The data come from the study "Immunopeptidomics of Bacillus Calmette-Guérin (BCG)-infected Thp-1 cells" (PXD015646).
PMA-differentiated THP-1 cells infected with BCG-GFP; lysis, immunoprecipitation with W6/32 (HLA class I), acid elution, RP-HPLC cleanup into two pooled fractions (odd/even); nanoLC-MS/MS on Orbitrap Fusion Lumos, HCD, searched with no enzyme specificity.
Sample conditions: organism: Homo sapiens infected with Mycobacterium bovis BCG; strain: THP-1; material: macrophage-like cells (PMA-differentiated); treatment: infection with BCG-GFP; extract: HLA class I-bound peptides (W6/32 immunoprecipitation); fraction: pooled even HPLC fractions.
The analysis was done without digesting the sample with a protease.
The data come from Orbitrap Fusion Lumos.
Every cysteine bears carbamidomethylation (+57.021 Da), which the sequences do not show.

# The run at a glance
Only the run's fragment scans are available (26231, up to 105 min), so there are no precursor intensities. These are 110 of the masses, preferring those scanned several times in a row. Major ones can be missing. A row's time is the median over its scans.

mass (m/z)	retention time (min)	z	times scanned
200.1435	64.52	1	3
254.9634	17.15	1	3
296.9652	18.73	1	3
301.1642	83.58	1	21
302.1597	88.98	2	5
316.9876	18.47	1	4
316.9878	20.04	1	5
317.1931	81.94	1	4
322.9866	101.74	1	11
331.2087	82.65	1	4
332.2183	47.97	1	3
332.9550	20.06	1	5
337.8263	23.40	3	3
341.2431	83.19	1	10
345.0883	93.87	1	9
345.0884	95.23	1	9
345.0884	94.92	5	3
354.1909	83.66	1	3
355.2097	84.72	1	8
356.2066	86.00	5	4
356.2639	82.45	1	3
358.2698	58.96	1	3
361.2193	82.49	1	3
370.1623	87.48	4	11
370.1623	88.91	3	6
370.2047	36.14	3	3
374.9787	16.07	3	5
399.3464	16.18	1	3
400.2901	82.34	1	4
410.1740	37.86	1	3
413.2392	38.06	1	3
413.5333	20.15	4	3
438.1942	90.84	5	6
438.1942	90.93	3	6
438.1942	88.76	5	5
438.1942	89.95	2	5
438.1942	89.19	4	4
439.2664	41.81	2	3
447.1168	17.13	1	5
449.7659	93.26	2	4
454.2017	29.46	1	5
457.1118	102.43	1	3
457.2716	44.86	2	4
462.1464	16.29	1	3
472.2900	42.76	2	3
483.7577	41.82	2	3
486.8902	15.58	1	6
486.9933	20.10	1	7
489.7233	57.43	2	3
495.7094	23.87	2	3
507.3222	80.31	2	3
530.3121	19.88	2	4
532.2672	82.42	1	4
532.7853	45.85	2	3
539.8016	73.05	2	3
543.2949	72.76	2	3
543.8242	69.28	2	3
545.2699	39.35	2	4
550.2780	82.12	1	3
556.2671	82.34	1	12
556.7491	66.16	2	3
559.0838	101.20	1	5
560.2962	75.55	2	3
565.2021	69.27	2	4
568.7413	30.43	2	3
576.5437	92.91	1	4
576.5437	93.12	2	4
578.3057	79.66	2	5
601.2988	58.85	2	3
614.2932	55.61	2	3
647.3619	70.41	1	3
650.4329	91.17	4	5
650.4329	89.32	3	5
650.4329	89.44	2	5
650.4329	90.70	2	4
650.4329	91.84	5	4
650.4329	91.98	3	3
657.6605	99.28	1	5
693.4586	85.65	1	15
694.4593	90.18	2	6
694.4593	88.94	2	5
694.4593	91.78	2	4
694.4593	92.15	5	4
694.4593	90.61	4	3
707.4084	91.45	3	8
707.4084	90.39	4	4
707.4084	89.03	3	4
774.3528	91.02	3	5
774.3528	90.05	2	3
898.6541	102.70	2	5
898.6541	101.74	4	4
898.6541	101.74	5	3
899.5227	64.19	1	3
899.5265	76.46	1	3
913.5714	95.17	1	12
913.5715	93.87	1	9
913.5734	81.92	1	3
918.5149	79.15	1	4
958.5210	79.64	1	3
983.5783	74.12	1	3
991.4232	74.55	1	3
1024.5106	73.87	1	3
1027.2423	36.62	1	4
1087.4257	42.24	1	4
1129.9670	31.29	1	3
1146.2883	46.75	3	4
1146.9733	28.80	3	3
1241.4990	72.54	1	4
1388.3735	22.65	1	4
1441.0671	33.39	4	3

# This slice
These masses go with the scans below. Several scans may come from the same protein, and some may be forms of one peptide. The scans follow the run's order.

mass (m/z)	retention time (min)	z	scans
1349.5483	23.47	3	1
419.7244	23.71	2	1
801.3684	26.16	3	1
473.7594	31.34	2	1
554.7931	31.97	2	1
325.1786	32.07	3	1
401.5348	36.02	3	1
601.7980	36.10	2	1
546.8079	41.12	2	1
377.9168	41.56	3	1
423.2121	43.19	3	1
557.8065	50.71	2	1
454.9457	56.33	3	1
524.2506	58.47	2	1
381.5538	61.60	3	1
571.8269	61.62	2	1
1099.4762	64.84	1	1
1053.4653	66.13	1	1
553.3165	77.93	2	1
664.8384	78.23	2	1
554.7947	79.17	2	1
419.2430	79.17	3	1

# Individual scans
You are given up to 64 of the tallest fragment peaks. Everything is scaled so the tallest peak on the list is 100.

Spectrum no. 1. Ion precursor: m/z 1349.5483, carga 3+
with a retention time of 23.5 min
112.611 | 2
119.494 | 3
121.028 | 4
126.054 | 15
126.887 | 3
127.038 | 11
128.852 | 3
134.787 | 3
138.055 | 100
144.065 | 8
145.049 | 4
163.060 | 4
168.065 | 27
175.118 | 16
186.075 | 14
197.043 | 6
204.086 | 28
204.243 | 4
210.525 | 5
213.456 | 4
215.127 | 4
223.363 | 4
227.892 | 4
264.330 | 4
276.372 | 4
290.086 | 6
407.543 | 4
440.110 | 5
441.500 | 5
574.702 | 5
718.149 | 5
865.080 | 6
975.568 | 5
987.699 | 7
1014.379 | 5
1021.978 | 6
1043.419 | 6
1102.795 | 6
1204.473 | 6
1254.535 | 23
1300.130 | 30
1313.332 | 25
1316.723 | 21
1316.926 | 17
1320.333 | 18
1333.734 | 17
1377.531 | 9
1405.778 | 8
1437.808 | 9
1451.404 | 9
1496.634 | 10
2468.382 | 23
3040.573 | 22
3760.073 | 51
Peaks accounted for: no assignments
Candidate: no peptide assigned

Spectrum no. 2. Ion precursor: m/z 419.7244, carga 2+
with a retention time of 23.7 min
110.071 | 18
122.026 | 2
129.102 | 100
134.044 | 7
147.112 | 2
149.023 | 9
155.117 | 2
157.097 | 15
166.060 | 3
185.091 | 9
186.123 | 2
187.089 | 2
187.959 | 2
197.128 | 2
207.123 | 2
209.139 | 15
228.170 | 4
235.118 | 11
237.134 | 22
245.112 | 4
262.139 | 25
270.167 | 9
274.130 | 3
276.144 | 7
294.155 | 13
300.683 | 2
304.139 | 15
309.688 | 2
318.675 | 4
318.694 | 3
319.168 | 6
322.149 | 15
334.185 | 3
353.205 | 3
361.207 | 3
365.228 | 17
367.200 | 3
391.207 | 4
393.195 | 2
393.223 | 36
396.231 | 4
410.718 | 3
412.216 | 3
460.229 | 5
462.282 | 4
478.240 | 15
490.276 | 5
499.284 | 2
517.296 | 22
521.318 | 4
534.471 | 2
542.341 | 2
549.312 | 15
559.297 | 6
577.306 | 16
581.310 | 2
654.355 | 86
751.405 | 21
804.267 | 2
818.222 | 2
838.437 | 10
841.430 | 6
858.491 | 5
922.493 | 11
Peaks accounted for:
y1: 134.044
y2: 262.139
y3: 361.207
y5: 517.296
y6: 654.355
y7: 751.405
b2: 185.091
b3: 322.149
b5: 478.240
b6: 577.306
b7^2: 353.205
y2-17: 245.112
y5-18: 499.284
y6-18^2: 318.675
y6-17^2: 319.168
y7-18^2: 367.200
b3-18: 304.139
b5-18: 460.229
b6-18: 559.297
a2: 157.097
a3: 294.155
a6: 549.312
p-18^2: 410.718
p: 838.437
int PH-28: 207.123
int HV-28: 209.139
int VK: 228.170
int PH: 235.118
int HV: 237.134
int PHV: 334.185
int PHVG: 391.207
int HVGV: 393.223
int PHVGV: 490.276
imm. H: 110.071
Candidate: SPHVGVKD [confident, 99%]

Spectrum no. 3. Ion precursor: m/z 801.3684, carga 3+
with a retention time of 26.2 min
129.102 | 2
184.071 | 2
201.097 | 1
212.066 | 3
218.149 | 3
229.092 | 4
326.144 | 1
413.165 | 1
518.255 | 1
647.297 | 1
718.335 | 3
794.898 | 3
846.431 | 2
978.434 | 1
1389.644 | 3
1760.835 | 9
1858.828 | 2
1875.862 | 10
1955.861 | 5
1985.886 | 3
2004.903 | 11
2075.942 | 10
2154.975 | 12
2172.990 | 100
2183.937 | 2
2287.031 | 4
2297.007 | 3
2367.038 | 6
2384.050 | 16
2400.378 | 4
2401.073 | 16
Peaks accounted for: no assignments
Candidate: not identified

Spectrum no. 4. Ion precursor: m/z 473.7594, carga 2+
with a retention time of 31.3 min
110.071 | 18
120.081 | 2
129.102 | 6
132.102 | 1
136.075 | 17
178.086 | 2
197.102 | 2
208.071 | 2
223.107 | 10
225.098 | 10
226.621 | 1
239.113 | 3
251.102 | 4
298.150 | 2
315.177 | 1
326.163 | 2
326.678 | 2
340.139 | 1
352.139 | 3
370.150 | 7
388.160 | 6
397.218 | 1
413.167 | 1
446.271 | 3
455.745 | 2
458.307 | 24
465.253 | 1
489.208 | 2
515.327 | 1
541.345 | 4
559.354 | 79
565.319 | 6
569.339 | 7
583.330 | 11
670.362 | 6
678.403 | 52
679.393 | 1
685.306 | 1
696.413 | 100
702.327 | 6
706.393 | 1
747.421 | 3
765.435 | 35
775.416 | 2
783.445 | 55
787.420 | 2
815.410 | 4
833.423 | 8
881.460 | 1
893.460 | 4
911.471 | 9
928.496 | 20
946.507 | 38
Peaks accounted for:
y1: 132.102
y4: 458.307
y5: 559.354
y6: 696.413
y7: 783.445
b2: 251.102
b3: 388.160
b4: 489.208
b6: 702.327
b7: 815.410
y5-18: 541.345
y6-18: 678.403
y6-17: 679.393
y7-18: 765.435
b3-18: 370.150
b6-17: 685.306
a2: 223.107
a7: 787.420
p: 946.507
int SH-28: 197.102
int SH: 225.098
int HT: 239.113
int TGR: 315.177
imm. H: 110.071
imm. Y: 136.075
Candidate: YSHTGRII [confident, 99%]

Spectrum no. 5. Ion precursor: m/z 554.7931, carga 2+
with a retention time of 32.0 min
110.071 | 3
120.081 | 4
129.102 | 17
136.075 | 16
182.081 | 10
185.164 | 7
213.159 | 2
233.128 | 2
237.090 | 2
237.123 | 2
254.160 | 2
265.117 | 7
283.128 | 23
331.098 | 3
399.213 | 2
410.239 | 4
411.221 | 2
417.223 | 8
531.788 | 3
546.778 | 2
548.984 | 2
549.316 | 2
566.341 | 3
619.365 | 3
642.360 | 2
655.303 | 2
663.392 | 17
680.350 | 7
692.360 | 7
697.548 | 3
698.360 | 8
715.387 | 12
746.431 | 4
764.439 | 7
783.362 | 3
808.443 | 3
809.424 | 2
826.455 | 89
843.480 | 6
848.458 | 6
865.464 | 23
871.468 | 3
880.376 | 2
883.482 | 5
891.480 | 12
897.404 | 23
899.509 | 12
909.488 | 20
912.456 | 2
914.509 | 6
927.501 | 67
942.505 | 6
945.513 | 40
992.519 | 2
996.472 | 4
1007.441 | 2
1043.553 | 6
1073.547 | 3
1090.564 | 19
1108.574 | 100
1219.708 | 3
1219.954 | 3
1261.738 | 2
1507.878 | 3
Peaks accounted for:
y1: 182.081
y2: 283.128
y3: 411.221
y6: 692.360
y7: 848.458
y8: 945.513
b3: 417.223
b6: 698.360
b7: 826.455
b8: 927.501
y2-18: 265.117
b3-18: 399.213
b6-18: 680.350
b7-18: 808.443
b7-17: 809.424
b8-18: 909.488
a2: 233.128
a8: 899.509
p: 1108.574
int PR: 254.160
int PPSK: 410.239
int PRPPSK: 663.392
imm. Y: 136.075
Candidate: YPRPPSKTY [confident, 99%]

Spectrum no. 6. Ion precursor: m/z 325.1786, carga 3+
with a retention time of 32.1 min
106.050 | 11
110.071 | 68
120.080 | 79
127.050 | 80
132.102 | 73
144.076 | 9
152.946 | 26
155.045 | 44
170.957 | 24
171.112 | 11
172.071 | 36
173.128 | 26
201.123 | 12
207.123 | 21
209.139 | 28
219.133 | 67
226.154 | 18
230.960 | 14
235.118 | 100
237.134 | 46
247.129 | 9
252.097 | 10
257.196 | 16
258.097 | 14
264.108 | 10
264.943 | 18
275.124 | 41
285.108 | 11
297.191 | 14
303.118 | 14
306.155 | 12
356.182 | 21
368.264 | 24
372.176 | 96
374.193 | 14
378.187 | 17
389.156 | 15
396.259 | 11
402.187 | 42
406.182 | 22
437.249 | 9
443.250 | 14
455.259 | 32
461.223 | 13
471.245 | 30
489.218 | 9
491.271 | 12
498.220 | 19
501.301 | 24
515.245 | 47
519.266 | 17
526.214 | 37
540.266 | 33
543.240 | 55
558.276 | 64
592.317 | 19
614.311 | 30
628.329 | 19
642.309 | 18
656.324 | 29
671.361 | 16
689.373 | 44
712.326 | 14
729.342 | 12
Peaks accounted for:
y1: 132.102
y2: 219.133
y4: 455.259
y5: 592.317
y6: 689.373
b2: 171.112
b5: 519.266
b6: 656.324
y2-18: 201.123
y4-18: 437.249
y6-18: 671.361
a5: 491.271
a6: 628.329
int PHH: 372.176
int HHV: 374.193
int GNPH: 406.182
int HHVS: 461.223
int PHHV: 471.245
int PHHVS: 558.276
imm. H: 110.071
Candidate: IGNPHHVSL [confident, 99%]

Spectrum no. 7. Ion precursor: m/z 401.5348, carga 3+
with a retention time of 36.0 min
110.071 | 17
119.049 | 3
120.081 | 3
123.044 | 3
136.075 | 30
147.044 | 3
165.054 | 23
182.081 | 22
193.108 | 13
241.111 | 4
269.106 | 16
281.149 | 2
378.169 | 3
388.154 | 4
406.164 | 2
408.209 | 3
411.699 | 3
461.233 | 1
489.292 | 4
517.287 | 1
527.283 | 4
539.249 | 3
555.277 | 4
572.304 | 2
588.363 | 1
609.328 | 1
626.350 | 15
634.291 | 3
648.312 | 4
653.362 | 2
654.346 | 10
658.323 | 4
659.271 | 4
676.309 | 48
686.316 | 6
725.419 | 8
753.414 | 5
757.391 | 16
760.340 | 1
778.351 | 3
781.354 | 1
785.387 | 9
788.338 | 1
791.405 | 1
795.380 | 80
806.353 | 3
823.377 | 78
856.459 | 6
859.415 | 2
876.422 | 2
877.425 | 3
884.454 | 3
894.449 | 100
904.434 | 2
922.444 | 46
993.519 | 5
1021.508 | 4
Peaks accounted for:
y1: 182.081
y2: 281.149
y4: 527.283
b2: 269.106
b3: 406.164
b5: 676.309
b6: 823.377
b7: 922.444
b8: 1021.508
b3-18: 388.154
b6-17: 806.353
b7-18: 904.434
a2: 241.111
a3: 378.169
a5: 648.312
a6: 795.380
a7: 894.449
a8: 993.519
int HNR: 408.209
int NRFV: 517.287
int MHNR: 539.249
int HNRF: 555.277
imm. H: 110.071
imm. F: 120.081
imm. Y: 136.075
Candidate: HMHNRFVVY [confident, 99%]

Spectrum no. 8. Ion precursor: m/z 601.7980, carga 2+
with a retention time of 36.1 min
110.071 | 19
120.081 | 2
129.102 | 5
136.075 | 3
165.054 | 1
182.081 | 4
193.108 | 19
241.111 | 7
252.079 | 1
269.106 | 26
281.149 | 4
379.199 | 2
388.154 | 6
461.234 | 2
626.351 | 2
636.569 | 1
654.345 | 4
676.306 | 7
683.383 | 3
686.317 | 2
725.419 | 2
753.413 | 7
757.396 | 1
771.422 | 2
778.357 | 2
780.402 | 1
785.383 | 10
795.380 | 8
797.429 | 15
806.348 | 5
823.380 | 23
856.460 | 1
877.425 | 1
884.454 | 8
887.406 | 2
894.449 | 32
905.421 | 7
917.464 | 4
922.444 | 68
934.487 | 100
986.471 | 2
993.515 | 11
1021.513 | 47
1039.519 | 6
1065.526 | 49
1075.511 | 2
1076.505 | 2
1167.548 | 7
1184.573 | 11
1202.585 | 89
Same neutral mass as scan 7, in a different charge state and at about the same time. Recurring here: scan 7's b2, b5, b6, b7, b8, y1 and y2.
Peaks accounted for:
y1: 182.081
y2: 281.149
y5: 683.383
y6: 797.429
y7: 934.487
y8: 1065.526
b2: 269.106
b5: 676.306
b6: 823.380
b7: 922.444
b8: 1021.513
y6-17: 780.402
y7-17: 917.464
b3-18: 388.154
b6-17: 806.348
b7-17: 905.421
a2: 241.111
a6: 795.380
a7: 894.449
a8: 993.515
p: 1202.585
imm. H: 110.071
imm. F: 120.081
imm. Y: 136.075
Candidate: HMHNRFVVY [confident, 99%]

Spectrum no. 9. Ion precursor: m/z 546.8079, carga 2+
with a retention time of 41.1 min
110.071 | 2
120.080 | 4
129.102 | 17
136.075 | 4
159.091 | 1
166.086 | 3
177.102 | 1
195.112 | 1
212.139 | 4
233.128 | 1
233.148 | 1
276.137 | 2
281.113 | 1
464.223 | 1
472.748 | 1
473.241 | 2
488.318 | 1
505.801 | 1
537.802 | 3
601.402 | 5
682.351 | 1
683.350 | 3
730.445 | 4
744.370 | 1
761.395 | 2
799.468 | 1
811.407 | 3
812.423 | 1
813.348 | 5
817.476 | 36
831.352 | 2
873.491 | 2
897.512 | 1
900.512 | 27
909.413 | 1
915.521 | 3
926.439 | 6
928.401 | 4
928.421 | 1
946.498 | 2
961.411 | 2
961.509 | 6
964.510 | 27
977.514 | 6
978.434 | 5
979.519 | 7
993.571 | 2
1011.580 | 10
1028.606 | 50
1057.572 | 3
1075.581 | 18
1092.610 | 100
Peaks accounted for:
y2: 233.148
y4: 488.318
y5: 601.402
y6: 730.445
y7: 817.476
y8: 964.510
b2: 276.137
b6: 761.395
b8: 961.509
y7-18: 799.468
y8-64: 900.512
y8-18: 946.498
b2-64: 212.139
b6-17: 744.370
b8-64: 897.512
b8-17^2: 472.748
p-18^2: 537.802
p: 1092.610
Candidate: KM(ox)SELRVTL [confident, 99%]

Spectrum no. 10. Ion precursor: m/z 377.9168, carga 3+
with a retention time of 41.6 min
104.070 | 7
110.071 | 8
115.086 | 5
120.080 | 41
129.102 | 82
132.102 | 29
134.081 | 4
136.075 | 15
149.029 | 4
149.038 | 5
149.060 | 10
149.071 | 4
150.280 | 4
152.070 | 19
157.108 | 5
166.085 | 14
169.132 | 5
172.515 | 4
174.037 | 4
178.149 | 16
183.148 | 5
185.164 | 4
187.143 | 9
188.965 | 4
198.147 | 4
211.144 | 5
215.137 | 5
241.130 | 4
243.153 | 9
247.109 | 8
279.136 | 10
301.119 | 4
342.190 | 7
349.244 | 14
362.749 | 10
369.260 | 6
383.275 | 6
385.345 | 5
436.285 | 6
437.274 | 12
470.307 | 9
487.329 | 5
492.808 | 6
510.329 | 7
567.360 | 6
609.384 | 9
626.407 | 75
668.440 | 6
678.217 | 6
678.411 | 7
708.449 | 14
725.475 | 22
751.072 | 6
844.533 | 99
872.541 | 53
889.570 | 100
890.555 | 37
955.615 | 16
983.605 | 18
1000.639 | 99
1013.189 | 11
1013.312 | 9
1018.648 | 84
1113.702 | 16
Peaks accounted for:
y1: 132.102
b3: 369.260
b4: 470.307
b5: 626.407
b6: 725.475
b7: 872.541
b8: 1000.639
y7-18: 844.533
b5-17: 609.384
b6-17: 708.449
b8-17: 983.605
imm. F: 120.080
Candidate: RLVTRVFKL [confident, 99%]

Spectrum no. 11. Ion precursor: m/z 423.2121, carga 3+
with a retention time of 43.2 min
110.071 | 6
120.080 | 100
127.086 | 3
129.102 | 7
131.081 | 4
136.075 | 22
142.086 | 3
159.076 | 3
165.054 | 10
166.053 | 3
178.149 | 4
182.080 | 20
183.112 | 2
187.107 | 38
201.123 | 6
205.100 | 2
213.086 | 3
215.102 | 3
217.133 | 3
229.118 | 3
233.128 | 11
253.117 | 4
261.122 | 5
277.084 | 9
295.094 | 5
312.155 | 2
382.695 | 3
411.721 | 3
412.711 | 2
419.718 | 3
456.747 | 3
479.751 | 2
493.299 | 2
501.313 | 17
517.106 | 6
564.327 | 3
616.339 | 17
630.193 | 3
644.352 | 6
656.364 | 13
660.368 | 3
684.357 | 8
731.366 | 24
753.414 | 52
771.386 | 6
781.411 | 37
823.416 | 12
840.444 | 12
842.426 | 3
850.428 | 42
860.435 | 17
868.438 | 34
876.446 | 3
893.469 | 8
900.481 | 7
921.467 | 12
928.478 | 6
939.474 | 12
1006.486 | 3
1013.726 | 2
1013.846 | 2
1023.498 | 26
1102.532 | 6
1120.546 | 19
Peaks accounted for:
y1: 182.080
y2: 253.117
y7: 860.435
y8: 1023.498
y9: 1120.546
b7: 928.478
y7-18: 842.426
y9-18: 1102.532
a2: 217.133
a7: 900.481
int PYLRN: 644.352
int PYLRNH: 781.411
imm. H: 110.071
imm. F: 120.080
imm. Y: 136.075
Candidate: FPYLRNHSAY [confident, 99%]

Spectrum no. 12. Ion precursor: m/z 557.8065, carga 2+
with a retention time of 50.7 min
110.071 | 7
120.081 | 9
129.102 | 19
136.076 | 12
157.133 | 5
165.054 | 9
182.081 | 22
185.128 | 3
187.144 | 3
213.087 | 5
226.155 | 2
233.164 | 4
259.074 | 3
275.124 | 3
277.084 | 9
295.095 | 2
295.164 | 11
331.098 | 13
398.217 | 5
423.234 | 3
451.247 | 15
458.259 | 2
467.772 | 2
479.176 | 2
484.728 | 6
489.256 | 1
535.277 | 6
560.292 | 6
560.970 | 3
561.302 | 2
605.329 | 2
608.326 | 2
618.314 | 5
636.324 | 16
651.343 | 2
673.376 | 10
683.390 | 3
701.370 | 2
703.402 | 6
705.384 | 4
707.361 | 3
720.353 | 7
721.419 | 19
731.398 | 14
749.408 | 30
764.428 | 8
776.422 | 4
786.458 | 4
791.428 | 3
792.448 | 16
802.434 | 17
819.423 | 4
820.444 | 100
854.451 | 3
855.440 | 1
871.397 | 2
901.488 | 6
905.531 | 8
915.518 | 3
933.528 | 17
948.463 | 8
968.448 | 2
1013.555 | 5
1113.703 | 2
Peaks accounted for:
y1: 182.081
y2: 295.164
y7: 854.451
b3: 398.217
b4: 535.277
b5: 636.324
b6: 749.408
b7: 820.444
b8: 933.528
b5-18: 618.314
b6-18: 731.398
b7-18: 802.434
b8-18: 915.518
b8-18^2: 458.259
a2: 233.164
a5: 608.326
a7: 792.448
a8: 905.531
int LA-28: 157.133
int LA: 185.128
int HH: 275.124
int HTLA: 423.234
int LHHT: 489.256
imm. H: 110.071
imm. F: 120.081
imm. Y: 136.076
Candidate: FLHHTLALY [confident, 99%]

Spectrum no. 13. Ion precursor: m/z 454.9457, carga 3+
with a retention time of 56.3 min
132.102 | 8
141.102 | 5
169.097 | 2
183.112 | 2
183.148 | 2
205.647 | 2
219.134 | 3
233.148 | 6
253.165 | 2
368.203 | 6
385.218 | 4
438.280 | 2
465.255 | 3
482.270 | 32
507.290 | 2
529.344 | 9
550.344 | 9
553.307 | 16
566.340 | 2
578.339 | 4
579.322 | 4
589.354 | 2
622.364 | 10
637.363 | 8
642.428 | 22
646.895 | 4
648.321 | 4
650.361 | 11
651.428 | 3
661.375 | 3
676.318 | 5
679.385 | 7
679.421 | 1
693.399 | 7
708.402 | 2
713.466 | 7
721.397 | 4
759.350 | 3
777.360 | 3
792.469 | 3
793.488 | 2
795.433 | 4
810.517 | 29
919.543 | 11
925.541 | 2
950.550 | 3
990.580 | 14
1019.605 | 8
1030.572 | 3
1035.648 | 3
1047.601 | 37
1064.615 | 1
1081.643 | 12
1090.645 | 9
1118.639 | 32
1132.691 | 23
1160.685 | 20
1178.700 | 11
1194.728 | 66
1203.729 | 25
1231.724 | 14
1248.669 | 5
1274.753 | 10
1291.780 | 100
Peaks accounted for:
y1: 132.102
y4: 529.344
y5: 642.428
y6: 713.466
y7: 810.517
y8: 925.541
y9: 1081.643
y10: 1194.728
y11: 1291.780
b2: 169.097
b4: 438.280
b5: 553.307
b6: 650.361
b7: 721.397
b9: 990.580
b10: 1118.639
b11: 1231.724
y7-17: 793.488
y9-17: 1064.615
y10-17^2: 589.354
y11-17: 1274.753
a2: 141.102
a6: 622.364
a7: 693.399
a10: 1090.645
a11: 1203.729
int LRD: 385.218
int PLRD: 482.270
int PALRQ: 566.340
int PLRDP: 579.322
int PALRQL: 679.421
Candidate: APLRDPALRQLL [confident, 99%]

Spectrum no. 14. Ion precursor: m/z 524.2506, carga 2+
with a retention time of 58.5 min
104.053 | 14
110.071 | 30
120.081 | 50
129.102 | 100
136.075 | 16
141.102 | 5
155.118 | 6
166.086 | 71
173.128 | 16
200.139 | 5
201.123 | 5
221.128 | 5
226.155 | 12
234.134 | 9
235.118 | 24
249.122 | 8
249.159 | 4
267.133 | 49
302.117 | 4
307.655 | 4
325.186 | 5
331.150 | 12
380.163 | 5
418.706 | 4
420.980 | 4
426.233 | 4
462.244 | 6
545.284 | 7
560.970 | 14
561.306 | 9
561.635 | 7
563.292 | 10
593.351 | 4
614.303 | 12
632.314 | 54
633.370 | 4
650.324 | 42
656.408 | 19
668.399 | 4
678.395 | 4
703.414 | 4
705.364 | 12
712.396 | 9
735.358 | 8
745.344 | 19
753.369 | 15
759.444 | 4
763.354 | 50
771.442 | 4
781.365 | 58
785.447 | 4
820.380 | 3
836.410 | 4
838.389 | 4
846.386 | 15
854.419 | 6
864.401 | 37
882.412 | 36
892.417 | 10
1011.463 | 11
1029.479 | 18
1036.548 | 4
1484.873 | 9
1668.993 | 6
Peaks accounted for:
y1: 166.086
y2: 267.133
b2: 235.118
b4: 462.244
b5: 563.292
b6: 650.324
b7: 781.365
b8: 882.412
y2-18: 249.122
y3-18: 380.163
y8-18: 892.417
b3-18: 331.150
b5-18: 545.284
b6-18: 632.314
b7-18: 763.354
b8-18: 864.401
a7: 753.369
a8: 854.419
int PNL: 325.186
int PNLT: 426.233
imm. M: 104.053
imm. H: 110.071
imm. F: 120.081
Candidate: HPNLTSMTF [confident, 99%]

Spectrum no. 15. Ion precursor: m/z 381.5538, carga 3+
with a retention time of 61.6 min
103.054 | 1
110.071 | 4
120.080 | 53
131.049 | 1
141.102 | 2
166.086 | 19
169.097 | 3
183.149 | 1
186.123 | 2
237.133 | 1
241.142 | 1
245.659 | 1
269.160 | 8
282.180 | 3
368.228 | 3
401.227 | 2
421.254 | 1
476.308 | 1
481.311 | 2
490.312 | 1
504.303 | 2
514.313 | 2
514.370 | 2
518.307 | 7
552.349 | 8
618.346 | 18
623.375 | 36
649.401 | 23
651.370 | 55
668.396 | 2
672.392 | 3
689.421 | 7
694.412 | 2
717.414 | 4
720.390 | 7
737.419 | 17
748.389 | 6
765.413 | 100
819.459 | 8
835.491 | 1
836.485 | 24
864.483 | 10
Peaks accounted for:
y1: 166.086
b3: 401.227
b4: 514.313
b5: 651.370
b6: 765.413
b7: 864.483
b6-17: 748.389
a5: 623.375
a6: 737.419
a7: 836.485
int PRLH: 504.303
int PRLHN: 618.346
int PRLHNV: 717.414
imm. H: 110.071
imm. F: 120.080
Candidate: FPRLHNVLF [confident, 99%]

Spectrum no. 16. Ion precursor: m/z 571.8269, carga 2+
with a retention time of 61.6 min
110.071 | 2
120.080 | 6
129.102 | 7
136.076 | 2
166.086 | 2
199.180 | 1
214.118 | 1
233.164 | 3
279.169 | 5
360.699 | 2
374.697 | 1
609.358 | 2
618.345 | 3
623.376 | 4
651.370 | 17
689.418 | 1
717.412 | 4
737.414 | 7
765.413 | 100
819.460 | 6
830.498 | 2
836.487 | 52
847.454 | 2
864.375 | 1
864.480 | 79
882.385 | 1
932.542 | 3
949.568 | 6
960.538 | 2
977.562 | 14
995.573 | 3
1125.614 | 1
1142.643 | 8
The same neutral mass as scan 15, at another charge and at about the same time. The peaks in common include that scan's b5, b6, b7 and y1.
Peaks accounted for:
y1: 166.086
y2: 279.169
y8: 995.573
b5: 651.370
b6: 765.413
b7: 864.480
b8: 977.562
b6-17^2: 374.697
b7-17: 847.454
b8-17: 960.538
a5: 623.376
a6: 737.414
a7: 836.487
a8: 949.568
p: 1142.643
int NV: 214.118
int PRLHN: 618.345
int PRLHNV: 717.412
imm. H: 110.071
imm. F: 120.080
Candidate: FPRLHNVLF [confident, 99%]

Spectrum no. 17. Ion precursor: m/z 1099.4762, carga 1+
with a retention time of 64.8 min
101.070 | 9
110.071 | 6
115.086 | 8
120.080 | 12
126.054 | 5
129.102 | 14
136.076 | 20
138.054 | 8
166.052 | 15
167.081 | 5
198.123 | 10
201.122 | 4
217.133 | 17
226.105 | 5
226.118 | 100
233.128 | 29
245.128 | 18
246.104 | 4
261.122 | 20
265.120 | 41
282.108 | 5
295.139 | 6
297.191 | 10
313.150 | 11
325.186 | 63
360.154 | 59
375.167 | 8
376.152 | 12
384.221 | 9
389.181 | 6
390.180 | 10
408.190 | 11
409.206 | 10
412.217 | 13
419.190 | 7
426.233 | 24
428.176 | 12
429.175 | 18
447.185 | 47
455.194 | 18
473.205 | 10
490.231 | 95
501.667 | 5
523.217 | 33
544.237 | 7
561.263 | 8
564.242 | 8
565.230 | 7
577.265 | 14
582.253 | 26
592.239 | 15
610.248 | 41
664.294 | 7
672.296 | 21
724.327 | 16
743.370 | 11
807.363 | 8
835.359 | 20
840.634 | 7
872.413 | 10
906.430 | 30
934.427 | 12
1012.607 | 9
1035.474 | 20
Peaks accounted for:
y1: 166.052
y2: 265.120
y4: 490.231
y5: 577.265
b2: 261.122
b3: 408.190
b4: 523.217
b5: 610.248
b7: 835.359
b8: 934.427
y2-64: 201.122
y3-18: 375.167
y4-64: 426.233
y4-17: 473.205
y8-64: 872.413
b5-18: 592.239
a2: 233.128
a5: 582.253
a7: 807.363
a8: 906.430
p-64: 1035.474
int SPQ-18: 295.139
int SPQ: 313.150
int PQV: 325.186
int PFD: 360.154
int SPQV: 412.217
int DSPQ: 428.176
int PFDS: 447.185
int PFDSP: 544.237
int PFDSPQ: 672.296
imm. Q: 101.070
imm. F: 120.080
imm. Y: 136.076
Candidate: YPFDSPQVM(ox) [confident, 99%]

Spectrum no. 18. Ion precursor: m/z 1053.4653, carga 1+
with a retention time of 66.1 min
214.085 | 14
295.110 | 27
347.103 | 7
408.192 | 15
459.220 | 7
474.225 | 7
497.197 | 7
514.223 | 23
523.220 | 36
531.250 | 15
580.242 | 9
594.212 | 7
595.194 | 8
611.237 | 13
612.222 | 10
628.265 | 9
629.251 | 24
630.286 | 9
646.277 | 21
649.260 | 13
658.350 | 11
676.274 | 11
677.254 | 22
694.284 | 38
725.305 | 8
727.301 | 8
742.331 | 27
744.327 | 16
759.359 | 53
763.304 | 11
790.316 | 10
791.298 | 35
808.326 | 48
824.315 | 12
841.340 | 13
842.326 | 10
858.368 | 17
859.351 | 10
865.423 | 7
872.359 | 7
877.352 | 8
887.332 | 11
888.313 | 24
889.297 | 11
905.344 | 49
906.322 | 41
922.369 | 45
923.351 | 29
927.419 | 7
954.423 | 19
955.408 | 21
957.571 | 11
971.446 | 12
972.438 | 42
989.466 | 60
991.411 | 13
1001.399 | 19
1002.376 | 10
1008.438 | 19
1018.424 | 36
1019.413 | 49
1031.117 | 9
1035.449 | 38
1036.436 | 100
Peaks accounted for:
y4: 474.225
y5: 531.250
y6: 646.277
y7: 759.359
b2: 295.110
b3: 408.192
b4: 523.220
b5: 580.242
b6: 694.284
b7: 808.326
b8: 922.369
y5-17: 514.223
y6-18: 628.265
y6-17: 629.251
y7-17: 742.331
b4-64: 459.220
b6-64: 630.286
b6-18: 676.274
b6-17: 677.254
b7-64: 744.327
b7-18: 790.316
b7-17: 791.298
b8-64: 858.368
b8-17: 905.344
p-64: 989.466
p-18: 1035.449
p-17: 1036.436
Candidate: FM(ox)LDGNNNL [confident, 99%]

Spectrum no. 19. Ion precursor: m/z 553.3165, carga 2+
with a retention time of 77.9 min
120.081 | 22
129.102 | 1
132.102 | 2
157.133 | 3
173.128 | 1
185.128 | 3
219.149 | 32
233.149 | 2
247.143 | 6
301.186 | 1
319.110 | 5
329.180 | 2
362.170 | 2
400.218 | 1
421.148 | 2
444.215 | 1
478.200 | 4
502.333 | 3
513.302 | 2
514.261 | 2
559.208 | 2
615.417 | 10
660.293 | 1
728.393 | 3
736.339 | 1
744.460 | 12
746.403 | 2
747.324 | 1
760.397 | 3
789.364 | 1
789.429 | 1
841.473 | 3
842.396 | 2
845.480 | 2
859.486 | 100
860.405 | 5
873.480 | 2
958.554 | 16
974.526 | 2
Peaks accounted for:
y1: 132.102
y2: 233.149
y4: 502.333
y5: 615.417
y6: 744.460
y7: 859.486
y8: 958.554
b2: 247.143
b3: 362.170
b6: 760.397
b7: 873.480
b8: 974.526
y7-18: 841.473
a2: 219.149
a7: 845.480
int DELR: 514.261
imm. F: 120.081
Candidate: FVDELRITL [confident, 99%]

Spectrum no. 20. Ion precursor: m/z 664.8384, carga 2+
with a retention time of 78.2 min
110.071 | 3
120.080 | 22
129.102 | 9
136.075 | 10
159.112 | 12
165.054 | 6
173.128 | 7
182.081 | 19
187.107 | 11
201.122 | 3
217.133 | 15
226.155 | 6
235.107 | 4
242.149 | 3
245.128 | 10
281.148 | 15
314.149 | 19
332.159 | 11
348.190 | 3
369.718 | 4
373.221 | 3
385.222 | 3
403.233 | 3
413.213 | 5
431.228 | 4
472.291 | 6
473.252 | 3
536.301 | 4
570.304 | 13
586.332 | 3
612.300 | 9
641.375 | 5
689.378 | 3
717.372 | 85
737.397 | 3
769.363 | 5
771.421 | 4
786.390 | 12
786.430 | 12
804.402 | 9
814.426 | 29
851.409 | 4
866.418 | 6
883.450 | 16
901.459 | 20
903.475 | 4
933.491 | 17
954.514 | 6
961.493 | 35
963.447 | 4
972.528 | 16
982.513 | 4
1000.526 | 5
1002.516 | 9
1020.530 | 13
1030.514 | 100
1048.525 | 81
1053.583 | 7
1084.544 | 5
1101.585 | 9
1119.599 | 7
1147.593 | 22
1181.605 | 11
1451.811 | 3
Peaks accounted for:
y1: 182.081
y2: 281.148
y5: 612.300
y10: 1084.544
y11: 1181.605
b2: 245.128
b3: 373.221
b4: 472.291
b6: 586.332
b7: 717.372
b8: 814.426
b9: 961.493
b10: 1048.525
b11: 1147.593
b10-18: 1030.514
a2: 217.133
a7: 689.378
a8: 786.430
a10: 1020.530
a11: 1119.599
int SV-28: 159.112
int SV: 187.107
int PK: 226.155
int FS: 235.107
int PFS-18: 314.149
int PFS: 332.159
int PFSV: 431.228
int PKVGGM: 570.304
imm. F: 120.080
imm. Y: 136.075
Candidate: FPKVGGMPFSVY [confident, 99%]

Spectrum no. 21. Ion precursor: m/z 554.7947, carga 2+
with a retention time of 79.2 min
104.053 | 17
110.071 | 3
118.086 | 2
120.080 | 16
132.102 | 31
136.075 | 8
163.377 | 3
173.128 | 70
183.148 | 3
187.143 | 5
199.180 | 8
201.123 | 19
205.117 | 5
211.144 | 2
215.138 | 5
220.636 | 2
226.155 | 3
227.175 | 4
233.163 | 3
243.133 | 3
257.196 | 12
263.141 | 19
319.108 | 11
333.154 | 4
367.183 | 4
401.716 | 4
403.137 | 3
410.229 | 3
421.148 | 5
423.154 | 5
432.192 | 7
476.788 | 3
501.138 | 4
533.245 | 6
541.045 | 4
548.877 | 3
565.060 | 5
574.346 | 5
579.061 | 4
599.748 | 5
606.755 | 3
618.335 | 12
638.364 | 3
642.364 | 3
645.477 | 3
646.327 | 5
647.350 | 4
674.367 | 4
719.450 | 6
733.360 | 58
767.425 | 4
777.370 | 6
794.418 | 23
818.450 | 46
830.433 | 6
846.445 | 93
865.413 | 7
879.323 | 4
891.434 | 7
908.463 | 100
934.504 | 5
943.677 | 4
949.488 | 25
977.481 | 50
Peaks accounted for:
y1: 132.102
y2: 263.141
y5: 647.350
y6: 794.418
y7: 908.463
b2: 201.123
b5: 618.335
b6: 733.360
b6^2: 367.183
b7: 846.445
b8: 977.481
y7-17: 891.434
a2: 173.128
a7: 818.450
a8: 949.488
int NFRD: 533.245
imm. M: 104.053
imm. F: 120.080
Candidate: SLNFRDIML [confident, 99%]

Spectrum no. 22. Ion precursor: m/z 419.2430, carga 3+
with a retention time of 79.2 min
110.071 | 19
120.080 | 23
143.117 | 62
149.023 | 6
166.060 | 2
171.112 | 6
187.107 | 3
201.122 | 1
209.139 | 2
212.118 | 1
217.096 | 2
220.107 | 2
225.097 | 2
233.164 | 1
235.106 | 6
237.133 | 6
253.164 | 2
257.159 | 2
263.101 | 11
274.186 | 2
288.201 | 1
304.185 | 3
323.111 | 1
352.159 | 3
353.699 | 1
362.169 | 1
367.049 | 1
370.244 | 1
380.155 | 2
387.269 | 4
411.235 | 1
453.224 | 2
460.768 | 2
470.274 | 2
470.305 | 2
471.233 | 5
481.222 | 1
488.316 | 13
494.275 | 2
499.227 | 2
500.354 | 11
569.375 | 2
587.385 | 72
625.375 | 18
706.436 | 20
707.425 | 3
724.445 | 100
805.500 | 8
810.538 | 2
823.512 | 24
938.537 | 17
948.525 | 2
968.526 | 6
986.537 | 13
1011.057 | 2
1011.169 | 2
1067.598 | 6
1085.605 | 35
Peaks accounted for:
y2: 274.186
y3: 387.269
y4: 500.354
y5: 587.385
y6: 724.445
y7: 823.512
y8: 938.537
y9: 1085.605
b2: 171.112
y2-17: 257.159
y3-17: 370.244
y5-18: 569.375
y6-18: 706.436
y7-18: 805.500
y8-18^2: 460.768
y9-18: 1067.598
a2: 143.117
int SI: 201.122
int VH-28: 209.139
int HS: 225.097
int FD-28: 235.106
int VH: 237.133
int FD: 263.101
int DVH: 352.159
int FDV: 362.169
int SILR: 470.305
int FDVH: 499.227
imm. H: 110.071
imm. F: 120.080
Candidate: GLFDVHSILRV [confident, 99%]

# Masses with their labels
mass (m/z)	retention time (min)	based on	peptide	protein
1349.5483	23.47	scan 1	unknown	-
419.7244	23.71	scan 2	SPHVGVKD	GRN
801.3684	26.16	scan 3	unknown	-
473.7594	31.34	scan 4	YSHTGRII	ERGIC1
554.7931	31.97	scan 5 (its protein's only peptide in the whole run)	YPRPPSKTY	AR (rests on one peptide)
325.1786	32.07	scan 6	IGNPHHVSL	URB2
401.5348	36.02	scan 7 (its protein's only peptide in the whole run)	HMHNRFVVY	GRK2 (or a close relative) (rests on one peptide)
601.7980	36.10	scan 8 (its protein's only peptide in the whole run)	HMHNRFVVY	GRK2 (or a close relative) (rests on one peptide)
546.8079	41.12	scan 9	KM(ox)SELRVTL	MACF1
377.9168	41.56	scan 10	RLVTRVFKL	LNPEP
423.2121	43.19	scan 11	FPYLRNHSAY	DOP1B
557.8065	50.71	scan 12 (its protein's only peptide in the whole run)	FLHHTLALY	PTPN7 (rests on one peptide)
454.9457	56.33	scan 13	APLRDPALRQLL	GRN
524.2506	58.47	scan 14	HPNLTSMTF	LNPEP
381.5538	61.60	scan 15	FPRLHNVLF	URB2
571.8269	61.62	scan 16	FPRLHNVLF	URB2
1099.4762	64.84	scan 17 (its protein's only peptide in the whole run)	YPFDSPQVM(ox)	UBE2W (rests on one peptide)
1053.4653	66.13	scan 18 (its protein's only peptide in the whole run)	FM(ox)LDGNNNL	PJA1 (or a close relative) (rests on one peptide)
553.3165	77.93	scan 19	FVDELRITL	SNX14
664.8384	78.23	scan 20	FPKVGGMPFSVY	ANKRD17
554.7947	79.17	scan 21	SLNFRDIML	FASN
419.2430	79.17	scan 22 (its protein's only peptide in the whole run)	GLFDVHSILRV	CD276 (rests on one peptide)

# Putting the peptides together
- Scans 2 and 13: 2 peptides of Progranulin (GRN, P28799, Homo sapiens). These scans cover residues 511-518 and 582-593 of its 593 residues.
- Scans 6, 15 and 16: 2 peptides of Unhealthy ribosome biogenesis protein 2 homolog (URB2, Q14146, Homo sapiens). These scans cover residues 1337-1345 and 1367-1375 of its 1524 residues.
- Scans 10 and 14: 2 peptides of Leucyl-cystinyl aminopeptidase (LNPEP, Q9UIQ6, Homo sapiens). These scans cover residues 182-190 and 790-798 of its 1025 residues.